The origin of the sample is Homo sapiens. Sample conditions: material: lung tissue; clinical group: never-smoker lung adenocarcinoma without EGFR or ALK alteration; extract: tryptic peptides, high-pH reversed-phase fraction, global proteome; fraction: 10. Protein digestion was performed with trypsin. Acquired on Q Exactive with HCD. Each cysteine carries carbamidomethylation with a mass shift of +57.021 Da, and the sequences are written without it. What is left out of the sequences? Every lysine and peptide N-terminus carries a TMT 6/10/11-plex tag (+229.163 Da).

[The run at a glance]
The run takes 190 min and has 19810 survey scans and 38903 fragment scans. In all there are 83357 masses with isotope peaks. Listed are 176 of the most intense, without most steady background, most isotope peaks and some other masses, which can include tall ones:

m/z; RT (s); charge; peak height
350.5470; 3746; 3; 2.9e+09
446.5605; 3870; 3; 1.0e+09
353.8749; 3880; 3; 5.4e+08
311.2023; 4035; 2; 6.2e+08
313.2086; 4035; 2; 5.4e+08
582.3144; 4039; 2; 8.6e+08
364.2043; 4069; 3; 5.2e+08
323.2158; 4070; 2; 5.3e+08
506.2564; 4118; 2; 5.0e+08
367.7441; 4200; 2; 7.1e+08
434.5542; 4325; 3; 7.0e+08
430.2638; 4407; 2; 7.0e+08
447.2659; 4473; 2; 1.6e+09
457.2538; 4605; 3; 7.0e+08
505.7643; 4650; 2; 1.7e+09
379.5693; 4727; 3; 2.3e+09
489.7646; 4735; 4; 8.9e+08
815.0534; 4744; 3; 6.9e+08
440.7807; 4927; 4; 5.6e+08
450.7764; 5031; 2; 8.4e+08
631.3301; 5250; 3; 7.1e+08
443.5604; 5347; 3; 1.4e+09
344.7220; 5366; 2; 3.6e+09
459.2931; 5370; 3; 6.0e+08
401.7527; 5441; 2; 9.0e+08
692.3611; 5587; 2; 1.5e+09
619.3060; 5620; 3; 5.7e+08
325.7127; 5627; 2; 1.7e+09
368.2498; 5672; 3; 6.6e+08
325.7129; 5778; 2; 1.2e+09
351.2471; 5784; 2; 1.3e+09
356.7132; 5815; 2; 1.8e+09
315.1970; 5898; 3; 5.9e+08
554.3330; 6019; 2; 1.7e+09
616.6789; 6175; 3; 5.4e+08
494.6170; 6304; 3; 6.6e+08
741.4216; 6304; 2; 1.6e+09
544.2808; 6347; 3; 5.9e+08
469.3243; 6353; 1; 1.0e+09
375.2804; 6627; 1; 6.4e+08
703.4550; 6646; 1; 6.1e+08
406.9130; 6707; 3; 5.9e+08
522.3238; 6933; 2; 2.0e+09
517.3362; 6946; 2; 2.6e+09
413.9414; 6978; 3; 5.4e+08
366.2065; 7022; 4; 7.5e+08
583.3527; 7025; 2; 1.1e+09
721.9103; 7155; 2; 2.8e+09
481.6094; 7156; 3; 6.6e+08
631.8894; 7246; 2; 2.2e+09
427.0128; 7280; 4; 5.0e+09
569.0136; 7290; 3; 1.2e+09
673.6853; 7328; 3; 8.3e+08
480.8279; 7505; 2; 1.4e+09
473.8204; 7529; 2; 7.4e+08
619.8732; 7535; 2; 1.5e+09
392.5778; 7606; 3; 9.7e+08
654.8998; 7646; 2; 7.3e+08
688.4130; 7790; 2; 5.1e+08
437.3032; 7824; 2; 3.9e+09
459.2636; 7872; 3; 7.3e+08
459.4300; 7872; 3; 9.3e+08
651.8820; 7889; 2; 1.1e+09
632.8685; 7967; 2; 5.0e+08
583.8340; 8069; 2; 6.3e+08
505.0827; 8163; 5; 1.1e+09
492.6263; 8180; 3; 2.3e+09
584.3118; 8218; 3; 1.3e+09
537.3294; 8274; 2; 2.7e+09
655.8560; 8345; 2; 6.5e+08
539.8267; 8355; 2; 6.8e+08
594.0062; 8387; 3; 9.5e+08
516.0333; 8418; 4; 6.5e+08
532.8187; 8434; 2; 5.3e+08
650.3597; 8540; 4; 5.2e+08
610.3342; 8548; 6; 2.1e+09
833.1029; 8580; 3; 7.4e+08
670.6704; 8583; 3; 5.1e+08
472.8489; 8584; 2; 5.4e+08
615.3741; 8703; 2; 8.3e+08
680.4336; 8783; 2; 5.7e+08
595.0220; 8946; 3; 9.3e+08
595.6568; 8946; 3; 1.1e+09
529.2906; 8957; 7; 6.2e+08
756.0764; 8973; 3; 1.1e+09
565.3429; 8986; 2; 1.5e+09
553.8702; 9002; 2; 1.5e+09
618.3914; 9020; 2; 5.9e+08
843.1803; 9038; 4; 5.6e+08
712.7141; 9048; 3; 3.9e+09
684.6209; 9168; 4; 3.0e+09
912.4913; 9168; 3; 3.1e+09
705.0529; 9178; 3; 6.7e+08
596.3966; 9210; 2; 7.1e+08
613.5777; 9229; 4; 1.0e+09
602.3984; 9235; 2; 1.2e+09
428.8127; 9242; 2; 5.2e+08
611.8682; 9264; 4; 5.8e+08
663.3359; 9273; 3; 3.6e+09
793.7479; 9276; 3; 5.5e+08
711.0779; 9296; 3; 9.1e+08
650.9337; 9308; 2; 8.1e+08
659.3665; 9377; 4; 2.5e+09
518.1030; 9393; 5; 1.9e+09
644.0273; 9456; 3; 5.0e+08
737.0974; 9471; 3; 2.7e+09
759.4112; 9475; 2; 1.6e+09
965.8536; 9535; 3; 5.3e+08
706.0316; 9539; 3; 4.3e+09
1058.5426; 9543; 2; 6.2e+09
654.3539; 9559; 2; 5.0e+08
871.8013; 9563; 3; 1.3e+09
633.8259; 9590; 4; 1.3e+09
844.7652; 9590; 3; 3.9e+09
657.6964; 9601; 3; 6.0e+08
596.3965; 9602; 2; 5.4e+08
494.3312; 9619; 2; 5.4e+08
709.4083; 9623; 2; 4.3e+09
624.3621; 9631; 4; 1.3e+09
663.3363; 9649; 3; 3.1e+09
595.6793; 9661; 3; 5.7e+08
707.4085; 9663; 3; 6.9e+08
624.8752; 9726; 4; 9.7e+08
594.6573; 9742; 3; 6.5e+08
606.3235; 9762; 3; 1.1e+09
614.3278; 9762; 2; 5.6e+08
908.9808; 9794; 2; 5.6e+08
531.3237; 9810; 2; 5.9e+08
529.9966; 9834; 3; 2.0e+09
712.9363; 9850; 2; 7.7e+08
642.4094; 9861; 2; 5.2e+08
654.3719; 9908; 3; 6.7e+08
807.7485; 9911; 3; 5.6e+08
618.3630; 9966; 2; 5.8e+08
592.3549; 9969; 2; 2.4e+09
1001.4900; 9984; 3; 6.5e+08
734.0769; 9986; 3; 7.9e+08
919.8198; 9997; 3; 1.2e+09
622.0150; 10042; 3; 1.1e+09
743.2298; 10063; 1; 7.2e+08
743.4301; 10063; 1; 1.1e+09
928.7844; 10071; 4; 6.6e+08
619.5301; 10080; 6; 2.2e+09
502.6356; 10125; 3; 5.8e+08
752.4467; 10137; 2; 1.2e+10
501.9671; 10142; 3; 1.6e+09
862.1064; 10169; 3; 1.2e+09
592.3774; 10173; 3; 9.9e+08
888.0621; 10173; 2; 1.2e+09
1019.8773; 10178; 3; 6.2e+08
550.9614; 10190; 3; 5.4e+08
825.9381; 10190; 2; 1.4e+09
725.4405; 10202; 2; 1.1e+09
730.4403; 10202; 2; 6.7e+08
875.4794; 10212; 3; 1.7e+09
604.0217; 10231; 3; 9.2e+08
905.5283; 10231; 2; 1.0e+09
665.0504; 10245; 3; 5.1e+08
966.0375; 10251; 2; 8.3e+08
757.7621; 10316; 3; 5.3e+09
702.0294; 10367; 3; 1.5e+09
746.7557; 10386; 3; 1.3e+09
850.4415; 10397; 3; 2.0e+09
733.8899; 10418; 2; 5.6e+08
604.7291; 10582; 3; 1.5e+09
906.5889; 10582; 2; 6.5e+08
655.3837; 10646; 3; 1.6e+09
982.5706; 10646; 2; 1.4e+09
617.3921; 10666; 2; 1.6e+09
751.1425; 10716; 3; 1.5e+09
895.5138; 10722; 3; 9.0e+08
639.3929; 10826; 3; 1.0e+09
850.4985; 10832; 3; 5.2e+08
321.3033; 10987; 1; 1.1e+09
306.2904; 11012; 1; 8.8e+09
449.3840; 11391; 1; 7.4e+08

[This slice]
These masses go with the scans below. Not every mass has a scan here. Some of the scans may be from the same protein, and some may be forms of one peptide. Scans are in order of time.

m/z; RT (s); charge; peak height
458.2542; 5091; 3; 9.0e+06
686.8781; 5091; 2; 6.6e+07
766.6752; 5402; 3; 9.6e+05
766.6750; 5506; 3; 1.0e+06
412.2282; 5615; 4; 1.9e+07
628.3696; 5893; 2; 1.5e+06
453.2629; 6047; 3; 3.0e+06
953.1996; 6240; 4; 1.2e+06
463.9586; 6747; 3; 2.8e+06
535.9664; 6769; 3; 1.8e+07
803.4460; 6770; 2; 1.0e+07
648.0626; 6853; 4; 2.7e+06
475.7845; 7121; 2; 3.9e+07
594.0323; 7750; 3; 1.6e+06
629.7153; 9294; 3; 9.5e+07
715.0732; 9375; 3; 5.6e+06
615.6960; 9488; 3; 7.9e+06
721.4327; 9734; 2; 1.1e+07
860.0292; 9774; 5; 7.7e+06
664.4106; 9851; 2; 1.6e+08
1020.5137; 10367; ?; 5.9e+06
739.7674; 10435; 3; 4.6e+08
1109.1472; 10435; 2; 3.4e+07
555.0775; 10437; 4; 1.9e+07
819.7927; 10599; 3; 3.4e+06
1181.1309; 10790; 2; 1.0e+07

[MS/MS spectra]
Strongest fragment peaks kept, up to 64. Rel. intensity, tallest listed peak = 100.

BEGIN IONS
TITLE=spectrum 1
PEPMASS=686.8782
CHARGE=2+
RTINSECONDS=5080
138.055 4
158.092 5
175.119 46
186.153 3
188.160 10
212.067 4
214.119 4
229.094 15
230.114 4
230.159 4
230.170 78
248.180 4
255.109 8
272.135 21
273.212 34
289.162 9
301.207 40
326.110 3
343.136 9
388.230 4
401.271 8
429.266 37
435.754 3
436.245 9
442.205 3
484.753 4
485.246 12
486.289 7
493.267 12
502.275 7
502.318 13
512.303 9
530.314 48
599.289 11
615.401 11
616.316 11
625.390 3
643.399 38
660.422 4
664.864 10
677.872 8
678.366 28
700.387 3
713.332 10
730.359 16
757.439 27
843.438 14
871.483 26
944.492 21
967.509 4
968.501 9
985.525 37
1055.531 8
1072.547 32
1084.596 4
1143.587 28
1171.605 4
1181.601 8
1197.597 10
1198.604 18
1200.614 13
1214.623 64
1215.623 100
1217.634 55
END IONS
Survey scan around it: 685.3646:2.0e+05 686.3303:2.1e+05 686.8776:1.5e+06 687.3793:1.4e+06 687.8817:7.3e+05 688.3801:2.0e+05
Sequences that fit: {"AQTLNNNVNR": 0.99}
From: Laminin subunit alpha-3 (LAMA3, Q16787)
Fragment matches: y1-NH3 at 158.092; y1 at 175.119; int. NV at 214.119; int. NN at 229.094; int. QT at 230.114; whole tag at 230.170; y2-NH3 at 272.135; a1 at 273.212; y2 at 289.162; b1 at 301.207; int. NNN at 343.136; y3 at 388.230; a2 at 401.271; b2 at 429.266; int. NNNV at 442.205; y4-NH3 at 485.246; y4 at 502.275; a3 at 502.318; b3-H2O at 512.303; b3 at 530.314; y5-NH3 at 599.289; a4 at 615.401; y5 at 616.316; b4-H2O at 625.390; b4 at 643.399; p-H2O++ at 677.872; p-NH3++ at 678.366; y6-NH3 at 713.332; y6 at 730.359; b5 at 757.439; y7 at 843.438; b6 at 871.483; y8 at 944.492; b7-H2O at 967.509; b7-NH3 at 968.501; b7 at 985.525; y9-NH3 at 1055.531; y9 at 1072.547; b8 at 1084.596; b9-NH3 at 1181.601

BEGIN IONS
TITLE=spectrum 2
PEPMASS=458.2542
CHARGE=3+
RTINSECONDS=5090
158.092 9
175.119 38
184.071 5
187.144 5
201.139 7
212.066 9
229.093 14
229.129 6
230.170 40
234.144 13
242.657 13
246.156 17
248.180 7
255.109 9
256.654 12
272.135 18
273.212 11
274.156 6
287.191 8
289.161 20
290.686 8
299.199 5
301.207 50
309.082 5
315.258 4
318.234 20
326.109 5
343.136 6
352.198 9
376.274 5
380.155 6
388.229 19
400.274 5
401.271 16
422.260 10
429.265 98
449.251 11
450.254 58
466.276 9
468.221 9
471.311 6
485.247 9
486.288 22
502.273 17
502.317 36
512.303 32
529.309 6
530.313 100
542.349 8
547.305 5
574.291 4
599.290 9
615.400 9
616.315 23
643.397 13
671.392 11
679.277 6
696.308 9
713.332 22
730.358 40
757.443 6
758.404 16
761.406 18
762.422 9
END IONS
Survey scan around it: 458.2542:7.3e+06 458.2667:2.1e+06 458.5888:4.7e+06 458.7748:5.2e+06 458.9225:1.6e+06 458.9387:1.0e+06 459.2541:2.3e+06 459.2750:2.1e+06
Same neutral mass as scan 1, at another charge and at about the same time. Shared peaks include that scan's b4, b5, y1, y2, y3, y4, y5 and y6.
Sequences that fit: {"AQTLNNNVNR": 0.99}
From: Laminin subunit alpha-3 (LAMA3, Q16787)
Fragment matches: y1-NH3 at 158.092; y1 at 175.119; int. NN at 229.093; whole tag at 230.170; y2-NH3 at 272.135; a1 at 273.212; y2 at 289.161; b1 at 301.207; int. NNN at 343.136; y3 at 388.229; a2 at 401.271; b2 at 429.265; y4-NH3 at 485.247; y4 at 502.273; a3 at 502.317; b3-H2O at 512.303; b3 at 530.313; y5-NH3 at 599.290; a4 at 615.400; y5 at 616.315; b4 at 643.397; y6-NH3 at 713.332; y6 at 730.358; b5 at 757.443

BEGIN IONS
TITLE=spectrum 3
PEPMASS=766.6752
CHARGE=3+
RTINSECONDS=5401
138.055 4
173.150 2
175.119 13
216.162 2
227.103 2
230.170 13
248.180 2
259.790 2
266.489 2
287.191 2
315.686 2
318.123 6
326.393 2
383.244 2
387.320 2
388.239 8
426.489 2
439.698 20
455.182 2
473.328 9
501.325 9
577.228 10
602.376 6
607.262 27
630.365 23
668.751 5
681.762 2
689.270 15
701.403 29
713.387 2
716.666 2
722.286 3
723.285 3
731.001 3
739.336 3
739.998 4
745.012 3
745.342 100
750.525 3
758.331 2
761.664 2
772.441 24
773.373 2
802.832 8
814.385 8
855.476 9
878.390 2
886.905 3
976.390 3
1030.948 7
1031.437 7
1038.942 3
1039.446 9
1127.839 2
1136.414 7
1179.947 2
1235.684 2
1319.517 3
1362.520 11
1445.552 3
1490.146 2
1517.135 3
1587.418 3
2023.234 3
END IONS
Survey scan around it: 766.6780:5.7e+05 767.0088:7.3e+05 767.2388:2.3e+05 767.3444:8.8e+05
Sequences that fit: {"GTIEAAM(ox)PECDRDSGQCR": 0.99}
From: Laminin subunit alpha-3 (LAMA3, Q16787)
Fragment matches: y1 at 175.119; int. PE at 227.103; whole tag at 230.170; b1 at 287.191; y2-NH3 at 318.123; b2 at 388.239; y7++ at 439.698; a3 at 473.328; b3 at 501.325; y9++ at 577.228; a4 at 602.376; y5 at 607.262; b4 at 630.365; y11-NH3++ at 681.762; b5 at 701.403; y6 at 722.286; p-CH4SO+++ at 745.342; b6 at 772.441; b7-CH4SO at 855.476; y7 at 878.390; y8-NH3 at 976.390; y9-NH3 at 1136.414; y11-NH3 at 1362.520

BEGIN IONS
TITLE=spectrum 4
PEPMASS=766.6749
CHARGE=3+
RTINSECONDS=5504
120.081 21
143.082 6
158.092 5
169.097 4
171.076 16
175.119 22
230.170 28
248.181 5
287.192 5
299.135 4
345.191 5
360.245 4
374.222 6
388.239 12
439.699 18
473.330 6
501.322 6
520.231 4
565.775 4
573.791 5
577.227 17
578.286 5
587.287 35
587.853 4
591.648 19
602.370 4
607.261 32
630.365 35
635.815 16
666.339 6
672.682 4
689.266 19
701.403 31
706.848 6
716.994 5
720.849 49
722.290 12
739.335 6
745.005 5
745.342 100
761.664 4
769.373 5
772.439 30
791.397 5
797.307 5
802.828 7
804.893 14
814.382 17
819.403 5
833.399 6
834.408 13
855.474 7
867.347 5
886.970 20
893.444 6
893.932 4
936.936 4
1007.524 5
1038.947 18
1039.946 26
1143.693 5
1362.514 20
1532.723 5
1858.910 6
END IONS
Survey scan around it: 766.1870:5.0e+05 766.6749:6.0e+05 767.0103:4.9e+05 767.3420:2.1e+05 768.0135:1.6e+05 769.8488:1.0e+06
Same precursor as scan 3, but 2 min later. The peaks in common include that scan's b4, b5, b6, y1, y5, y6, y7++ and y9++.
Sequences that fit: {"GTIEAAM(ox)PECDRDSGQCR": 0.99}
From: Laminin subunit alpha-3 (LAMA3, Q16787)
Fragment matches: y1-NH3 at 158.092; y1 at 175.119; whole tag at 230.170; b1 at 287.192; a2 at 360.245; b2 at 388.239; y7++ at 439.699; a3 at 473.330; b3 at 501.322; y4 at 520.231; y9++ at 577.227; a4 at 602.370; y5 at 607.261; b4 at 630.365; b5 at 701.403; y6 at 722.290; p-CH4SO+++ at 745.342; b6 at 772.439; b7-CH4SO at 855.474; y11-NH3 at 1362.514

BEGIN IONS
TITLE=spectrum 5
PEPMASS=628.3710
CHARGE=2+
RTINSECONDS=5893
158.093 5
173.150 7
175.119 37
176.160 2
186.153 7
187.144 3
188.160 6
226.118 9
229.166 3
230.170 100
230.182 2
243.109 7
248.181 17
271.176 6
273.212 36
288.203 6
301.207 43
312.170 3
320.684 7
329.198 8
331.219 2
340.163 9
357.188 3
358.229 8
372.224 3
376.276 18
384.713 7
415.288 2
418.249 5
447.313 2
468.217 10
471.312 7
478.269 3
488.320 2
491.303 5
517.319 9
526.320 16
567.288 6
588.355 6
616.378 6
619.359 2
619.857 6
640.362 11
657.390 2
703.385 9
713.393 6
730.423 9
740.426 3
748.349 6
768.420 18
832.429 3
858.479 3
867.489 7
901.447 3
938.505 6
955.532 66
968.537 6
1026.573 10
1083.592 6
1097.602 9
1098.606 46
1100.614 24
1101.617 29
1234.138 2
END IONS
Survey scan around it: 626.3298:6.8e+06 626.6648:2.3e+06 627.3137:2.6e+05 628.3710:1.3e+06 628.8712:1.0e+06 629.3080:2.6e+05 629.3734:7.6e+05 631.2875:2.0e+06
Sequences that fit: {"APQNQVTLR": 0.99}
From: Laminin subunit alpha-3 (LAMA3, Q16787)
Fragment matches: y1-NH3 at 158.093; y1 at 175.119; int. PQ at 226.118; whole tag at 230.170; int. QN at 243.109; y2-NH3 at 271.176; a1 at 273.212; y2 at 288.203; b1 at 301.207; int. PQN at 340.163; y3-NH3 at 372.224; int. PQNQ at 468.217; y8++ at 478.269; y4 at 488.320; b3 at 526.320; int. PQNQV at 567.288; y5 at 616.378; p-H2O++ at 619.359; p-NH3++ at 619.857; b4 at 640.362; y6-NH3 at 713.393; y6 at 730.423; a5 at 740.426; b5 at 768.420; y7 at 858.479; b6 at 867.489; y8-NH3 at 938.505; y8 at 955.532; b7 at 968.537

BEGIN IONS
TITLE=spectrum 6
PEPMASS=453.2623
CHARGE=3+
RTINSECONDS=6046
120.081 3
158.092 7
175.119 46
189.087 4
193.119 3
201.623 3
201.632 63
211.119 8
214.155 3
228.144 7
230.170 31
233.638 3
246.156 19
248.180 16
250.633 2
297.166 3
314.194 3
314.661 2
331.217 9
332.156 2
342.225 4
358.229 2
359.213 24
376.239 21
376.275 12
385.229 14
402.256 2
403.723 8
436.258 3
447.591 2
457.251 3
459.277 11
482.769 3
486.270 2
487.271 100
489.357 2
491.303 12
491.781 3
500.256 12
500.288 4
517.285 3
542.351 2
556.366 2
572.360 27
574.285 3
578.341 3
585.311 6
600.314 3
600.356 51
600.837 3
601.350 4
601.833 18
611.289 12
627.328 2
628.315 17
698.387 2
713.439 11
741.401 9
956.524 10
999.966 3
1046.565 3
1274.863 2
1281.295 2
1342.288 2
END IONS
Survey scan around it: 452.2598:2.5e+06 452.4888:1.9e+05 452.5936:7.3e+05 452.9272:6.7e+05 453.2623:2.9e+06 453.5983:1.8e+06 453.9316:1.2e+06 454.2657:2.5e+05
Sequences that fit: {"EQLLQDARR": 0.99}
From: Laminin subunit beta-2 (LAMB2, P55268)
Fragment matches: y1-NH3 at 158.092; y1 at 175.119; y3-NH3++ at 193.119; y3++ at 201.632; int. AR at 228.144; whole tag at 230.170; y4-NH3++ at 250.633; y2-NH3 at 314.194; y5-NH3++ at 314.661; y2 at 331.217; b1 at 359.213; y3-NH3 at 385.229; y3 at 402.256; y7++ at 436.258; p-NH3+++ at 447.591; a2 at 459.277; b2 at 487.271; y4-NH3 at 500.256; y8++ at 500.288; y4 at 517.285; a3 at 572.360; b3 at 600.356; y5-H2O at 627.328; y5-NH3 at 628.315; b4 at 713.439; y6-NH3 at 741.401; b6 at 956.524

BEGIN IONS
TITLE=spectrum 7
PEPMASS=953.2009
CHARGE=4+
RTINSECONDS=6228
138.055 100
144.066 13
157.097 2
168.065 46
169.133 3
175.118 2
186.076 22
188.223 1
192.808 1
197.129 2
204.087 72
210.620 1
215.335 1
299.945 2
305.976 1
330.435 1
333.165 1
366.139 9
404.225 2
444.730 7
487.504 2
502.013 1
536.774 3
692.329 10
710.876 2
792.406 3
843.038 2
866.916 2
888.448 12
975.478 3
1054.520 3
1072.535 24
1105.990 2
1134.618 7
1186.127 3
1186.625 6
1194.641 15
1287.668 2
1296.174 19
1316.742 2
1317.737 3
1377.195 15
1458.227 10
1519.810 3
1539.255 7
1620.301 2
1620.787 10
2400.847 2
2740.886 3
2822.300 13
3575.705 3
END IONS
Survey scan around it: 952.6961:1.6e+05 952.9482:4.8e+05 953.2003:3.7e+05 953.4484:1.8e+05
Sequences that fit: {"RAN(HexNAc4Hex5)TSALAVPSPVSNSASAR as its M+2 isotope": 0.90}
From: Laminin subunit beta-2 (LAMB2, P55268)
Fragment matches: HexNAc fragment at 138.055; HexNAc fragment at 144.066; HexNAc-2H2O at 168.065; int. VP-CO at 169.133; y1 at 175.118; HexNAc-H2O at 186.076; int. VP at 197.129; HexNAc at 204.087; HexHexNAc at 366.139; y4 at 404.225; y9++ at 444.730; y11++ at 536.774; y7 at 692.329; y9 at 888.448; y10 at 975.478; y11-H2O at 1054.520; y11 at 1072.535; Y1++ at 1194.641; Y2++ at 1296.174; Y3++ at 1377.195; Y4++ at 1458.227; Y5++ at 1539.255

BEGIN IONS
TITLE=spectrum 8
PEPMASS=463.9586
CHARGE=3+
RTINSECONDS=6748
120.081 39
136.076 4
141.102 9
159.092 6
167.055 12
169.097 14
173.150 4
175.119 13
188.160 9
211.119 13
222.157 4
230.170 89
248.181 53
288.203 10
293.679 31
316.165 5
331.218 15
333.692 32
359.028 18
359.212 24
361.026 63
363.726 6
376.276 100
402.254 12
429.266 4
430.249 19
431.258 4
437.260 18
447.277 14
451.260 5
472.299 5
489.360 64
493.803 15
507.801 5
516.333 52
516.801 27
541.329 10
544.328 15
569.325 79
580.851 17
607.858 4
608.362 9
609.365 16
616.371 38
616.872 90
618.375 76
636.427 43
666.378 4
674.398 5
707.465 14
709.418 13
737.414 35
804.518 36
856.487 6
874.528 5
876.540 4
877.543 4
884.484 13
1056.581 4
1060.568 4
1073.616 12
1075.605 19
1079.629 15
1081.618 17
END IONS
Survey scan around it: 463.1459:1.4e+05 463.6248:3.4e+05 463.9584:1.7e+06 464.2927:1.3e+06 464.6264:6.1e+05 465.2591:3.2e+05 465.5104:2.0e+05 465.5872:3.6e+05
Sequences that fit: {"EARPAFLK": 0.99}
From: Rho guanine nucleotide exchange factor 17 (ARHGEF17, Q96PE2)
Fragment matches: imm F at 120.081; int. PA-CO at 141.102; int. PA at 169.097; whole tag at 230.170; b3++ at 293.679; int. PAF at 316.165; a1 at 331.218; b4-NH3++ at 333.692; b1 at 359.212; y1 at 376.276; a2 at 402.254; b2 at 430.249; b6++ at 451.260; y6-NH3++ at 472.299; y2 at 489.360; b7++ at 507.801; y7++ at 516.333; b3-NH3 at 569.325; y3 at 636.427; b4-NH3 at 666.378; y4 at 707.465; b5-NH3 at 737.414; y5 at 804.518; b6-NH3 at 884.484

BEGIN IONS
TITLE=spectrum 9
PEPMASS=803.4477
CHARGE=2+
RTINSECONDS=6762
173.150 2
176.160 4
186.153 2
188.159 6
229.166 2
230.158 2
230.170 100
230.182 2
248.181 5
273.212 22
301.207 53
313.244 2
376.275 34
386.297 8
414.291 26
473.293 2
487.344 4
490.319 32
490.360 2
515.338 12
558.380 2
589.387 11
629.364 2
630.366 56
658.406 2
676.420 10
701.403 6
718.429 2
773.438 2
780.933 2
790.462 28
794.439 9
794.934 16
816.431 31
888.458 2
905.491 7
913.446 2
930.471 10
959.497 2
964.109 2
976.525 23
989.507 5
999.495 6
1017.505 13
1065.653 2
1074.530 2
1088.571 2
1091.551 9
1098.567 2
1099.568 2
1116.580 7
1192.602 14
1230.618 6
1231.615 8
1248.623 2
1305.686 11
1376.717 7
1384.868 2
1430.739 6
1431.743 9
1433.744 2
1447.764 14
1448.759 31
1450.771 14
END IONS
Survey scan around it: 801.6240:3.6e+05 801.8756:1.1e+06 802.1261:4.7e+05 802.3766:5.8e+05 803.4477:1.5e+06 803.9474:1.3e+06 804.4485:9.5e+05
Sequences that fit: {"ALTDADNSVNK": 0.99}
From: Laminin subunit alpha-3 (LAMA3, Q16787)
Fragment matches: whole tag at 230.170; a1 at 273.212; b1 at 301.207; y1 at 376.275; a2 at 386.297; b2 at 414.291; y2-NH3 at 473.293; a3 at 487.344; y2 at 490.319; b3 at 515.338; y3 at 589.387; b4 at 630.366; y4-H2O at 658.406; y4 at 676.420; b5 at 701.403; y5-NH3 at 773.438; y5 at 790.462; p-H2O++ at 794.439; p-NH3++ at 794.934; b6 at 816.431; y6-NH3 at 888.458; y6 at 905.491; b7-NH3 at 913.446; b7 at 930.471; y7-NH3 at 959.497; y7 at 976.525; a8 at 989.507; b8-H2O at 999.495; b8 at 1017.505; y8-NH3 at 1074.530; y8 at 1091.551; b9-H2O at 1098.567; b9-H2O 13C at 1099.568; b9 at 1116.580; y9 at 1192.602; b10 at 1230.618; b10 13C at 1231.615; y10 at 1305.686

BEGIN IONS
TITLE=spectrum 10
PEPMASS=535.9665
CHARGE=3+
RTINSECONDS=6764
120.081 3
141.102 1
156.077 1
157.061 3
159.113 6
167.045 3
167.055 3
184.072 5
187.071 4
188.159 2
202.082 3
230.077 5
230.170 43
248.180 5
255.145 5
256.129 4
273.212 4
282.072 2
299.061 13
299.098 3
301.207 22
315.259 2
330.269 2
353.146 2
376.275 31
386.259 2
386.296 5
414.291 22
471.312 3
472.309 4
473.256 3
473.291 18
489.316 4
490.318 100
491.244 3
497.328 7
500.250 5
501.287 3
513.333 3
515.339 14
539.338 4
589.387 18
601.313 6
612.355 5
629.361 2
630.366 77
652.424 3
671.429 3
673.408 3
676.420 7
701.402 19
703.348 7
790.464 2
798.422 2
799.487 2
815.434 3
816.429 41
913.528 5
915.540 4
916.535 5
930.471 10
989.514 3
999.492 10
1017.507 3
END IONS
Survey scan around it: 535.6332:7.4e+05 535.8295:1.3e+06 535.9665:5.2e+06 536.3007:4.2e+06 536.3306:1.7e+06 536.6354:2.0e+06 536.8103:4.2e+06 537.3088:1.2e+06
Same neutral mass as scan 9, at another charge and at about the same time. The peaks in common include that scan's b6, b7, b8, y1, y2, y3, y4 and y5.
Sequences that fit: {"ALTDADNSVNK": 0.99}
From: Laminin subunit alpha-3 (LAMA3, Q16787)
Fragment matches: int. NS-H2O at 184.072; int. DA at 187.071; int. NS at 202.082; int. DN at 230.077; whole tag at 230.170; a1 at 273.212; b1 at 301.207; y1 at 376.275; a2 at 386.296; b2 at 414.291; y2-H2O at 472.309; y2-NH3 at 473.291; y2 at 490.318; b3-H2O at 497.328; b3 at 515.339; y3 at 589.387; b4-H2O at 612.355; b4 at 630.366; a5 at 673.408; y4 at 676.420; b5 at 701.402; y5 at 790.464; b6-H2O at 798.422; b6 at 816.429; b7 at 930.471; a8 at 989.514; b8-H2O at 999.492; b8 at 1017.507

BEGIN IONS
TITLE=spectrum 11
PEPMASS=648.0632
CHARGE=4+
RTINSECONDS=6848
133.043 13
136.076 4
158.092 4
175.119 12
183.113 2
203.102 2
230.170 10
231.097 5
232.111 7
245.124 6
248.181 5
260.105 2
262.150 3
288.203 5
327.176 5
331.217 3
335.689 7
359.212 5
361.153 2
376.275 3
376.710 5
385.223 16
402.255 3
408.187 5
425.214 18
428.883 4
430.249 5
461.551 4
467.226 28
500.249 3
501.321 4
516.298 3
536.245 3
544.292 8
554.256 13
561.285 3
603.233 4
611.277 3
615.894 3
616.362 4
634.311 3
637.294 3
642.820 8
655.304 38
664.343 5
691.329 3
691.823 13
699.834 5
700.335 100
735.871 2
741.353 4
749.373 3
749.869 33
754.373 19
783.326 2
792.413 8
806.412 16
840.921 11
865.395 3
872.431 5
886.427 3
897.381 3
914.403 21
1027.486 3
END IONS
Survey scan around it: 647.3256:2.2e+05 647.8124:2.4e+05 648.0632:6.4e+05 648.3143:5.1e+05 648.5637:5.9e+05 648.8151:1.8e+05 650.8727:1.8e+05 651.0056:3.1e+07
Sequences that fit: {"EANM(ox)AVTRDDDVLCVTEYSR": 0.90}
From: Laminin subunit alpha-3 (LAMA3, Q16787)
Fragment matches: imm C(cam) at 133.043; imm Y at 136.076; y1-NH3 at 158.092; y1 at 175.119; whole tag at 230.170; y2-NH3 at 245.124; y2 at 262.150; a1 at 331.217; b1 at 359.212; int. CVT at 361.153; a2 at 402.255; y3-NH3 at 408.187; y3 at 425.214; b2 at 430.249; a3 at 516.298; y4-H2O at 536.245; b3 at 544.292; y4 at 554.256; y5-H2O at 637.294; y5 at 655.304; b4 at 691.329; y6 at 754.373; y7-NH3 at 897.381; y7 at 914.403; y8 at 1027.486

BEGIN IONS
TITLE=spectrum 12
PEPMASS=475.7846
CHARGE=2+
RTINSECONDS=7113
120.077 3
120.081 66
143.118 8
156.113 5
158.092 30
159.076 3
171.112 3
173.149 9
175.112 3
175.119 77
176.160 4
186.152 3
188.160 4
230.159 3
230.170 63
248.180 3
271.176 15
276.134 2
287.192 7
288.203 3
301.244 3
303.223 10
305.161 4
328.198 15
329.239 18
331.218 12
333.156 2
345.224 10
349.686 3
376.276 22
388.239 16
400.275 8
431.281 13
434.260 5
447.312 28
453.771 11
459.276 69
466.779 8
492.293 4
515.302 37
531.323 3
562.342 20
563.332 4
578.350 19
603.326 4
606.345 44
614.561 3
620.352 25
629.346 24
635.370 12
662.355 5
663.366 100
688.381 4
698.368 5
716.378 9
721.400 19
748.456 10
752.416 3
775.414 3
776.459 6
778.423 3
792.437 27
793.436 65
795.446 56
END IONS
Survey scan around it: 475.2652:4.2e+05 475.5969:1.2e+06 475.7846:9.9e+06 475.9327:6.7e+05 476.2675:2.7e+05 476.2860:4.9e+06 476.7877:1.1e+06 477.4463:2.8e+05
Sequences that fit: {"TGAFGLR": 0.99}
From: Laminin subunit beta-2 (LAMB2, P55268)
Fragment matches: imm F at 120.081; int. GL-CO at 143.118; y1-NH3 at 158.092; int. GL at 171.112; y1 at 175.119; whole tag at 230.170; y2-NH3 at 271.176; int. GAF at 276.134; y2 at 288.203; a1 at 303.223; y3-NH3 at 328.198; b1 at 331.218; int. GAFG at 333.156; y3 at 345.224; b2 at 388.239; a3 at 431.281; b3 at 459.276; p-H2O++ at 466.779; y4 at 492.293; y5 at 563.332; a4 at 578.350; y6-NH3 at 603.326; b4 at 606.345; y6 at 620.352; a5 at 635.370; b5 at 663.366

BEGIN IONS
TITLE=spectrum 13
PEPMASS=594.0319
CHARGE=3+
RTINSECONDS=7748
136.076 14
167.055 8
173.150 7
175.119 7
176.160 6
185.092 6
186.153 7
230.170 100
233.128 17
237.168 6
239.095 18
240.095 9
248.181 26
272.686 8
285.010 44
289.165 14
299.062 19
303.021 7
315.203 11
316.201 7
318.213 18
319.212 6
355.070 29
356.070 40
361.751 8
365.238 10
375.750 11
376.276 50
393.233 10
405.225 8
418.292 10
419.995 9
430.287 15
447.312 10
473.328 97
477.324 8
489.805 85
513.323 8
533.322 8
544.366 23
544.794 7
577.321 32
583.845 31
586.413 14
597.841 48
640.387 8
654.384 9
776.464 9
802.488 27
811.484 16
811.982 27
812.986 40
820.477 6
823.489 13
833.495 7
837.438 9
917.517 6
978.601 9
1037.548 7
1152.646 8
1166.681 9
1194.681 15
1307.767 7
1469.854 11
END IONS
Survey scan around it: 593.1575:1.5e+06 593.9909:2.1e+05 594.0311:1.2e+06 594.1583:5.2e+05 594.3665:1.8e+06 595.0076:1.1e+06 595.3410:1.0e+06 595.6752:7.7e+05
Sequences that fit: {"YKLN(deam)SELPK": 0.99}
From: Laminin subunit alpha-3 (LAMA3, Q16787)
Fragment matches: imm Y at 136.076; whole tag at 230.170; y2++ at 237.168; a1 at 365.238; b2++ at 375.750; y1 at 376.276; b1 at 393.233; y2 at 473.328; b4++ at 489.805; b5++ at 533.322; y3 at 586.413; b6++ at 597.841; b7++ at 654.384; y5 at 802.488; y6 at 917.517; b4 at 978.601; a6 at 1166.681; b6 at 1194.681; b7 at 1307.767

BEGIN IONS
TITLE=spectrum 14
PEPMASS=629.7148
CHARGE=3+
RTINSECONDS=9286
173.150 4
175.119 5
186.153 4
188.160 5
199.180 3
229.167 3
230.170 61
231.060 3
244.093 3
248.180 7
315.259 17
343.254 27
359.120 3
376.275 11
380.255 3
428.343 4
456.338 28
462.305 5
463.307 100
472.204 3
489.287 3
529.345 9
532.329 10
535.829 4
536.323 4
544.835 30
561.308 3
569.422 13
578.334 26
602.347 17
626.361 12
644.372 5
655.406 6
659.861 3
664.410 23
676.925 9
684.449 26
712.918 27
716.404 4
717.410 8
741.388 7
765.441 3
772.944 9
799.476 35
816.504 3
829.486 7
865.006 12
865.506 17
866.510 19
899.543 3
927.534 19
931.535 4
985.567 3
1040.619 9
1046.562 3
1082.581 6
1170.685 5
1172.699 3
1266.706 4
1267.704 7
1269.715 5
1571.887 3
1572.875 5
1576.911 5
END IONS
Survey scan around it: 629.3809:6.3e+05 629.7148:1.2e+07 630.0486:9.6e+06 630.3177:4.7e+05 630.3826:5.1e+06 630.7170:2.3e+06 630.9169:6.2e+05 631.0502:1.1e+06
Sequences that fit: {"LLIDDQLLRN(deam)SK": 0.99}
From: Laminin subunit alpha-3 (LAMA3, Q16787)
Fragment matches: whole tag at 230.170; int. DD at 231.060; int. DQ at 244.093; a1 at 315.259; b1 at 343.254; int. DDQ at 359.120; y1 at 376.275; a2 at 428.343; b2 at 456.338; y2 at 463.307; int. IDDQ at 472.204; y7-H2O++ at 535.829; y7-NH3++ at 536.323; y7++ at 544.835; y3-NH3 at 561.308; b3 at 569.422; y3 at 578.334; y8++ at 602.347; b9++ at 655.406; y9++ at 659.861; b4 at 684.449; b10++ at 712.918; y10++ at 716.404; y4-NH3 at 717.410; y11++ at 772.944; b5 at 799.476; a6 at 899.543; b6 at 927.534; b7 at 1040.619

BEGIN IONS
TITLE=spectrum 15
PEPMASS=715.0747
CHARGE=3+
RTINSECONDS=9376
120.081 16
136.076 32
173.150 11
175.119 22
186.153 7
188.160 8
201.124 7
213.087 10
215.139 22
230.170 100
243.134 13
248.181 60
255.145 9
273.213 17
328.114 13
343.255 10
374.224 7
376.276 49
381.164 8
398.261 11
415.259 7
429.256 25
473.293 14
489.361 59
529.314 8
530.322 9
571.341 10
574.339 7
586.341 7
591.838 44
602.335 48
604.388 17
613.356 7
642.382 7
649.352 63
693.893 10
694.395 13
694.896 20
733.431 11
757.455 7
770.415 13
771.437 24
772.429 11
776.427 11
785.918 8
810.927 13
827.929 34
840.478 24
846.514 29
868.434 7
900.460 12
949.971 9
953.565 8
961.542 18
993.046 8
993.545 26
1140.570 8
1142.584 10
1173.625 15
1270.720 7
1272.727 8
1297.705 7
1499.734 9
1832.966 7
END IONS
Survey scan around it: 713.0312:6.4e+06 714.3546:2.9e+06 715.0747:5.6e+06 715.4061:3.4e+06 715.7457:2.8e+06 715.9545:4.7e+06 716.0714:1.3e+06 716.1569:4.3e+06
Sequences that fit: {"SGVEVRLPN(deam)DLEDLK": 0.99}
From: Laminin subunit alpha-3 (LAMA3, Q16787)
Fragment matches: int. PN(deam) at 213.087; int. LE-CO at 215.139; whole tag at 230.170; int. LE at 243.134; int. PN(deam)D at 328.114; b2 at 374.224; y1 at 376.276; b6++ at 429.256; b3 at 473.293; y2 at 489.361; a4 at 574.339; b9++ at 591.838; b4 at 602.335; y3 at 604.388; b10++ at 649.352; y4 at 733.431; b12++ at 770.415; y11++ at 771.437; b13++ at 827.929; b6-NH3 at 840.478; y5 at 846.514; b7-NH3 at 953.565; y6 at 961.542; y8 at 1173.625; b10 at 1297.705

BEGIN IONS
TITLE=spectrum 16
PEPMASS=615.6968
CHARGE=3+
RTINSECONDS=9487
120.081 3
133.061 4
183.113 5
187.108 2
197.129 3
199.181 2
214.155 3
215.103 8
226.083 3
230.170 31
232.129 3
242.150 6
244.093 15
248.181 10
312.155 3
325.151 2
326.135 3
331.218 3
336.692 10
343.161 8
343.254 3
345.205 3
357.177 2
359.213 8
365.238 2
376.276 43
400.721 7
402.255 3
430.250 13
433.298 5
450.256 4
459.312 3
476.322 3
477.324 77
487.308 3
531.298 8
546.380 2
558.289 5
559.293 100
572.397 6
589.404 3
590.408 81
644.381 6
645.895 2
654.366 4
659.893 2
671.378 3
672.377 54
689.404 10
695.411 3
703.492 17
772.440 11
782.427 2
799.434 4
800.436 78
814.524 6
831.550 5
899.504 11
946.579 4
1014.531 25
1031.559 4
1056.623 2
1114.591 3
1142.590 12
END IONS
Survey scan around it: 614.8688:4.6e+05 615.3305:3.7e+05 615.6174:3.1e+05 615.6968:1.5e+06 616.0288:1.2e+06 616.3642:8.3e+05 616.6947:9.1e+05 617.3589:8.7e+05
Sequences that fit: {"EAELQVDQILTK": 0.99}
From: Laminin subunit alpha-3 (LAMA3, Q16787)
Fragment matches: int. VD-CO at 187.108; int. LQ-CO at 214.155; int. VD at 215.103; whole tag at 230.170; int. LQ at 242.150; int. DQ at 244.093; a1 at 331.218; int. QVD at 343.161; int. DQI at 357.177; b1 at 359.213; y1 at 376.276; a2 at 402.255; b2 at 430.250; y2-H2O at 459.312; y2 at 477.324; a3 at 531.298; b3 at 559.293; y3-H2O at 572.397; y3 at 590.408; a4 at 644.381; b4-H2O at 654.366; b4 at 672.377; y4 at 703.492; a5 at 772.440; b5-H2O at 782.427; b5 at 800.436; y5-NH3 at 814.524; y5 at 831.550; b6 at 899.504; y6 at 946.579; b7 at 1014.531; a8 at 1114.591; b8 at 1142.590

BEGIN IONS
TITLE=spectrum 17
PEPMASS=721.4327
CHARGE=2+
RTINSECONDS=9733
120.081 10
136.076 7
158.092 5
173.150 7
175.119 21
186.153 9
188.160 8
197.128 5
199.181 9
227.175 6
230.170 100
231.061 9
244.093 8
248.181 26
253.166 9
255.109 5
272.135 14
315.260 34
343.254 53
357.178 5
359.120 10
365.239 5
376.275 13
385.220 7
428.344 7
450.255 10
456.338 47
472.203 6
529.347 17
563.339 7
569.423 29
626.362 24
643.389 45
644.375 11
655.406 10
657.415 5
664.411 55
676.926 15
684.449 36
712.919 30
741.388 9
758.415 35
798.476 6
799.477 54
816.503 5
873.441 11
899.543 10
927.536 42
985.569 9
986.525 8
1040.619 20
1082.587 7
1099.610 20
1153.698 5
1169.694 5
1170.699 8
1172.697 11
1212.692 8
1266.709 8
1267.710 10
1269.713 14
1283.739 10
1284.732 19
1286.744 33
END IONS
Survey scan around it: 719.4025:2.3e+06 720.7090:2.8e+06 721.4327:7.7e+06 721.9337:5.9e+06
Compared with scan 14, the neutral mass is about 445.27 Da lighter. Recurring here: scan 14's b1, b2, b3, b4, b5, b6, b7 and b9++.
Sequences that fit: {"LLIDDQLLRN": 0.99}
From: Laminin subunit alpha-3 (LAMA3, Q16787)
Fragment matches: int. LI-CO at 199.181; int. LI at 227.175; whole tag at 230.170; int. DD at 231.061; int. DQ at 244.093; y2-NH3 at 272.135; a1 at 315.260; b1 at 343.254; int. DQL at 357.178; int. DDQ at 359.120; y3-NH3 at 385.220; a2 at 428.344; b2 at 456.338; int. IDDQ at 472.203; b3 at 569.423; y5-NH3 at 626.362; y5 at 643.389; b9++ at 655.406; b4 at 684.449; p-NH3++ at 712.919; y6-NH3 at 741.388; y6 at 758.415; b5 at 799.477; y7 at 873.441; a6 at 899.543; b6 at 927.536; y8 at 986.525; b7 at 1040.619; y9-NH3 at 1082.587; y9 at 1099.610; b8 at 1153.698

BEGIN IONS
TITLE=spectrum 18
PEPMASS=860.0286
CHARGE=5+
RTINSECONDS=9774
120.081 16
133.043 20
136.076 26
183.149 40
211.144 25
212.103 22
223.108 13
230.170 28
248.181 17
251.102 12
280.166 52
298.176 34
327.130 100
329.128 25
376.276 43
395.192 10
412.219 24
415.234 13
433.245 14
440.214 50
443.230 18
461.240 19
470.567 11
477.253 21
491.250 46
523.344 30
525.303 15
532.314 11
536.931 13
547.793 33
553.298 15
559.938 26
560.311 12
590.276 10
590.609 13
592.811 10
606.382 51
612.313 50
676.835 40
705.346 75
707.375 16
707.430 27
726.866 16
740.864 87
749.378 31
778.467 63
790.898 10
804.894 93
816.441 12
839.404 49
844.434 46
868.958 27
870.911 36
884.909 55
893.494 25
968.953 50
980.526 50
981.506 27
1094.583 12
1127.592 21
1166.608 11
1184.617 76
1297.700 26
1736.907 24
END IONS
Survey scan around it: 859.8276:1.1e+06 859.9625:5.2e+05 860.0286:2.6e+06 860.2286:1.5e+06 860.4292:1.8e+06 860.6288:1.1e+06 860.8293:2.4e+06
Sequences that fit: {"GIFCHHLEEGAQCPAPLSYVPNDLLGFSDAM(ox)TFK": 0.90}
From: UDP-glucuronosyltransferase 1A10 (UGT1A10, Q9HAW8)
Fragment matches: imm F at 120.081; imm C(cam) at 133.043; imm Y at 136.076; int. PL-CO at 183.149; int. PL at 211.144; int. PN at 212.103; int. SY-CO at 223.108; whole tag at 230.170; int. SY at 251.102; int. PLS-H2O at 280.166; int. PLS at 298.176; int. PND at 327.130; int. CPA at 329.128; y1 at 376.276; int. PNDL at 440.214; int. PLSY at 461.240; b10+++ at 470.567; b6++ at 491.250; y2 at 523.344; b12+++ at 536.931; b7++ at 547.793; int. PNDLL at 553.298; int. PLSYV at 560.311; b13+++ at 590.276; b13+++ 13C at 590.609; y3-H2O at 606.382; b8++ at 612.313; b9++ at 676.835; b10++ at 705.346; b4 at 707.375; y4-CH4SO at 707.430; b11++ at 740.864; y5-CH4SO at 778.467; b12++ at 804.894; a5 at 816.441; b5 at 844.434; b13++ at 884.909; y6-CH4SO at 893.494; b15++ at 968.953; y7-CH4SO at 980.526; b7 at 1094.583; y8-CH4SO at 1127.592; y9-CH4SO at 1184.617; y10-CH4SO at 1297.700; y14-CH4SO at 1736.907

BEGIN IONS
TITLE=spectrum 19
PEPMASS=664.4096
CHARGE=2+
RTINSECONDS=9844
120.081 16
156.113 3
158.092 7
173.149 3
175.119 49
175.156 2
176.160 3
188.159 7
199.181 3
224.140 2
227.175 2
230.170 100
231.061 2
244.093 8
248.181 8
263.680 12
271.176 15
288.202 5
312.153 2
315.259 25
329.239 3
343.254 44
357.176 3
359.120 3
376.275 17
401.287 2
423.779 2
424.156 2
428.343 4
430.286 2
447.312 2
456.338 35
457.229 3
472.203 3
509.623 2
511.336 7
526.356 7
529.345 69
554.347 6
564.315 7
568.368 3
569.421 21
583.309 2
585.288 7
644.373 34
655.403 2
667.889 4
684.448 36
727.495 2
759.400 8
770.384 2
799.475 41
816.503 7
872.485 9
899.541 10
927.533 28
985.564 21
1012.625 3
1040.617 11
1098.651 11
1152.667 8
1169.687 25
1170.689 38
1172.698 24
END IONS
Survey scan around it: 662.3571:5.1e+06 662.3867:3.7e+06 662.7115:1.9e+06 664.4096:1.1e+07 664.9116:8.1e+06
Against scan 17, this peptide measures about 114.05 Da lighter. The peaks in common include scan 17's b1, b2, b3, b4, b5, b6 and b7. Shifted by that mass: scan 17's y5 to 529.345 (y4 here), y6 to 644.373 (y5 here), y7 to 759.400 (y6 here), y8 to 872.485 (y7 here), y9 to 985.564 (y8 here).
Sequences that fit: {"LLIDDQLLR": 0.99}
From: Laminin subunit alpha-3 (LAMA3, Q16787)
Fragment matches: y1-NH3 at 158.092; y1 at 175.119; int. LI-CO at 199.181; int. LI at 227.175; whole tag at 230.170; int. DD at 231.061; int. DQ at 244.093; y2-NH3 at 271.176; y2 at 288.202; a1 at 315.259; b1 at 343.254; int. DQL at 357.176; int. DDQ at 359.120; y3 at 401.287; a2 at 428.343; b2 at 456.338; int. LIDD at 457.229; int. IDDQ at 472.203; y4-H2O at 511.336; y4 at 529.345; b3 at 569.421; y5 at 644.373; p-H2O++ at 655.403; b4 at 684.448; y6 at 759.400; b5 at 799.475; y7 at 872.485; a6 at 899.541; b6 at 927.533; y8 at 985.564; a7 at 1012.625; b7 at 1040.617

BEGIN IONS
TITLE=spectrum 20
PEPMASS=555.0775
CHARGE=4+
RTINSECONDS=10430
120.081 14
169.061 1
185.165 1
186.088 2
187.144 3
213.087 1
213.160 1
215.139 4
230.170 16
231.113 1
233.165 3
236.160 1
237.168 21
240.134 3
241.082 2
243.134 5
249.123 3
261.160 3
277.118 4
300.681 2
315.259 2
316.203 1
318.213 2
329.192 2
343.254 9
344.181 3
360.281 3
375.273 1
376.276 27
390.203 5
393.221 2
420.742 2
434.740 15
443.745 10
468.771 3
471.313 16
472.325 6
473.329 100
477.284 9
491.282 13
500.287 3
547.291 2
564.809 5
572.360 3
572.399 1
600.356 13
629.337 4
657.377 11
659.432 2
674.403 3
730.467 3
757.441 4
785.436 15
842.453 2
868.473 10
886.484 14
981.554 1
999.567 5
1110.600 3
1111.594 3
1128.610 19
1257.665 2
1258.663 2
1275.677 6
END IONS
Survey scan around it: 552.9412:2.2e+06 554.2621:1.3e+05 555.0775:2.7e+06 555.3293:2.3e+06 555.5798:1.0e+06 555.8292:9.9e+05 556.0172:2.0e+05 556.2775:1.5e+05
Sequences that fit: {"LQEGQTLEFLVASVPK": 0.99}
From: Laminin subunit beta-2 (LAMB2, P55268)
Fragment matches: imm F at 120.081; int. LV-CO at 185.165; int. GQ at 186.088; int. TL-CO at 187.144; int. LV at 213.160; int. TL at 215.139; whole tag at 230.170; int. FL-CO at 233.165; y2++ at 237.168; int. LE at 243.134; int. EF-CO at 249.123; int. FL at 261.160; int. EF at 277.118; a1 at 315.259; b1 at 343.254; int. TLE at 344.181; y1 at 376.276; int. LEF at 390.203; b2 at 471.313; y2 at 473.329; a3 at 572.360; y3 at 572.399; b3 at 600.356; b4 at 657.377; y4 at 659.432; y5 at 730.467; a5 at 757.441; b5 at 785.436; b6-H2O at 868.473; b6 at 886.484; b7-H2O at 981.554; b7 at 999.567; b8-H2O at 1110.600; b8-NH3 at 1111.594; b8 at 1128.610; b9-H2O at 1257.665; b9-NH3 at 1258.663; b9 at 1275.677

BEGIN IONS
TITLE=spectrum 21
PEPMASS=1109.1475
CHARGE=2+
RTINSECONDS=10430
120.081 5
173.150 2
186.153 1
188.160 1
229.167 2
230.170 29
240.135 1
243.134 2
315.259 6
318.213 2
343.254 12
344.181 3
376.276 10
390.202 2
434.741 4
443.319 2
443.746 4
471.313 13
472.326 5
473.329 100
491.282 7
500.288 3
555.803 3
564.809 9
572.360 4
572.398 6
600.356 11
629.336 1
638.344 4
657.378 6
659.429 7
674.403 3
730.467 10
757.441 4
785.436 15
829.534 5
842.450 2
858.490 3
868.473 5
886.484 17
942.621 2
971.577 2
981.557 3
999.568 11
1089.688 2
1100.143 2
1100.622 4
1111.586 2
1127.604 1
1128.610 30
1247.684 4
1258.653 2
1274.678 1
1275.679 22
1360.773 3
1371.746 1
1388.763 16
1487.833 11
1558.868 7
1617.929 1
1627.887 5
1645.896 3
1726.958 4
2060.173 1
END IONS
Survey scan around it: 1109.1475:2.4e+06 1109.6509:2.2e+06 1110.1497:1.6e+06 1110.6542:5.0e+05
The same neutral mass as scan 20, in a different charge state and at about the same time. Shared peaks include that scan's b7, b8, b9, y1, y2, y3, y4 and y5.
Sequences that fit: {"LQEGQTLEFLVASVPK": 0.99}
From: Laminin subunit beta-2 (LAMB2, P55268)
Fragment matches: imm F at 120.081; whole tag at 230.170; int. LE at 243.134; a1 at 315.259; b1 at 343.254; int. TLE at 344.181; y1 at 376.276; int. LEF at 390.202; a2 at 443.319; b2 at 471.313; y2 at 473.329; a3 at 572.360; y3 at 572.398; b3 at 600.356; b4 at 657.378; y4 at 659.429; y5 at 730.467; a5 at 757.441; b5 at 785.436; y6 at 829.534; a6 at 858.490; b6-H2O at 868.473; b6 at 886.484; y7 at 942.621; a7 at 971.577; b7-H2O at 981.557; b7 at 999.568; y8 at 1089.688; p-H2O++ at 1100.143; a8 at 1100.622; b8-NH3 at 1111.586; b8 at 1128.610; a9 at 1247.684; b9-NH3 at 1258.653; b9 at 1275.679; a10 at 1360.773; b10-NH3 at 1371.746; b10 at 1388.763; b11 at 1487.833; b12 at 1558.868; y13 at 1617.929; b13-H2O at 1627.887; b13 at 1645.896; b14-H2O at 1726.958

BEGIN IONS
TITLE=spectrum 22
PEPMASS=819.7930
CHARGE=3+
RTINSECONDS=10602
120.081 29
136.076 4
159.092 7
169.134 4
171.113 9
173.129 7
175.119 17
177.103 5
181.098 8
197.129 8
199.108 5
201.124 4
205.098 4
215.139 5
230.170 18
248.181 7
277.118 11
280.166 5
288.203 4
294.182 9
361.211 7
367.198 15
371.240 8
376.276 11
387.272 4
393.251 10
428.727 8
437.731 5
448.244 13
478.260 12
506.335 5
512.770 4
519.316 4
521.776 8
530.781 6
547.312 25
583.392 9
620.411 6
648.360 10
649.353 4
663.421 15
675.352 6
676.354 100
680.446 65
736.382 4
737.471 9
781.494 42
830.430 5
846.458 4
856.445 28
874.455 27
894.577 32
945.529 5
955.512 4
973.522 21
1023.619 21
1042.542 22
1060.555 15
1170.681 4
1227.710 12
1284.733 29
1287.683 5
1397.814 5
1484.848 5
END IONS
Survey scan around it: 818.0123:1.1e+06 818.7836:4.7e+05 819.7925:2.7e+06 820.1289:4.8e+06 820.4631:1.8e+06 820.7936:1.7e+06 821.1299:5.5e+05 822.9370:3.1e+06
Sequences that fit: {"MSVQ(deam)PTVSLGGFEITPPVVLR": 0.99}
From: Nucleophosmin (NPM1, P06748)
Fragment matches: imm F at 120.081; int. PV-CO at 169.134; int. LG at 171.113; int. TV-CO at 173.129; y1 at 175.119; int. GF-CO at 177.103; int. PT-H2O at 181.098; int. PV at 197.129; int. PT at 199.108; int. TV at 201.124; int. GF at 205.098; int. IT at 215.139; whole tag at 230.170; int. FE at 277.118; y2 at 288.203; int. PPV at 294.182; b1 at 361.211; y3 at 387.272; int. PPVV at 393.251; b2 at 448.244; int. PPVVL at 506.335; a3 at 519.316; b3 at 547.312; y5 at 583.392; a4 at 648.360; y6-NH3 at 663.421; b4 at 676.354; y6 at 680.446; y7 at 781.494; a6 at 846.458; b6-H2O at 856.445; b6 at 874.455; y8 at 894.577; a7 at 945.529; b7-H2O at 955.512; b7 at 973.522; y9 at 1023.619; b8-H2O at 1042.542; b8 at 1060.555; y10 at 1170.681; y11 at 1227.710; y12 at 1284.733; b11 at 1287.683; y13 at 1397.814; y14 at 1484.848

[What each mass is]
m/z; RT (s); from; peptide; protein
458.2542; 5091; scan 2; AQTLNNNVNR; LAMA3
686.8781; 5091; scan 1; AQTLNNNVNR; LAMA3
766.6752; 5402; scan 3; GTIEAAM(ox)PECDRDSGQCR; LAMA3
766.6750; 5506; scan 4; GTIEAAM(ox)PECDRDSGQCR; LAMA3
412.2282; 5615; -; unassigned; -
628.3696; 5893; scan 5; APQNQVTLR; LAMA3
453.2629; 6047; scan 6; EQLLQDARR; LAMB2
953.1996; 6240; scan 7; RAN(HexNAc4Hex5)TSALAVPSPVSNSASAR as its M+2 isotope; LAMB2
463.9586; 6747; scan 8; EARPAFLK; ARHGEF17
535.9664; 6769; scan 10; ALTDADNSVNK; LAMA3
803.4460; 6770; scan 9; ALTDADNSVNK; LAMA3
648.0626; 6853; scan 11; EANM(ox)AVTRDDDVLCVTEYSR; LAMA3
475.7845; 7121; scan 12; TGAFGLR; LAMB2
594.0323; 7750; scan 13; YKLN(deam)SELPK; LAMA3
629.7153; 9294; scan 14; LLIDDQLLRN(deam)SK; LAMA3
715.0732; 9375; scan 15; SGVEVRLPN(deam)DLEDLK; LAMA3
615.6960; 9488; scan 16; EAELQVDQILTK; LAMA3
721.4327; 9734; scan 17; LLIDDQLLRN; LAMA3
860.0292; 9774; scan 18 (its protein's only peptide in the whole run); GIFCHHLEEGAQCPAPLSYVPNDLLGFSDAM(ox)TFK; UGT1A10 (rests on one peptide)
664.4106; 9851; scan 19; LLIDDQLLR; LAMA3
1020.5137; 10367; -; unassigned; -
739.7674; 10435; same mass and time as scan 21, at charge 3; LQEGQTLEFLVASVPK; LAMB2
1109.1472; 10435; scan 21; LQEGQTLEFLVASVPK; LAMB2
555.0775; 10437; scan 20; LQEGQTLEFLVASVPK; LAMB2
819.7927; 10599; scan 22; MSVQ(deam)PTVSLGGFEITPPVVLR; NPM1
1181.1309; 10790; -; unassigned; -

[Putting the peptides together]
- Scans 1, 2, 3, 4, 5, 9, 10, 11, 13, 14, 15, 16, 17 and 19: 11 peptides of Laminin subunit alpha-3 (LAMA3, Q16787). These scans cover residues 201-220, 1110-1118, 1362-1379, 1916-1925, 2331-2341, 2397-2411, 2468-2479, 2658-2666 and 2862-2873 of its 3333 residues.
- Scans 6, 7, 12, 20 and 21: 4 peptides of Laminin subunit beta-2 (LAMB2, P55268). These scans cover residues 602-617, 854-860, 1346-1365 and 1584-1592 of its 1798 residues.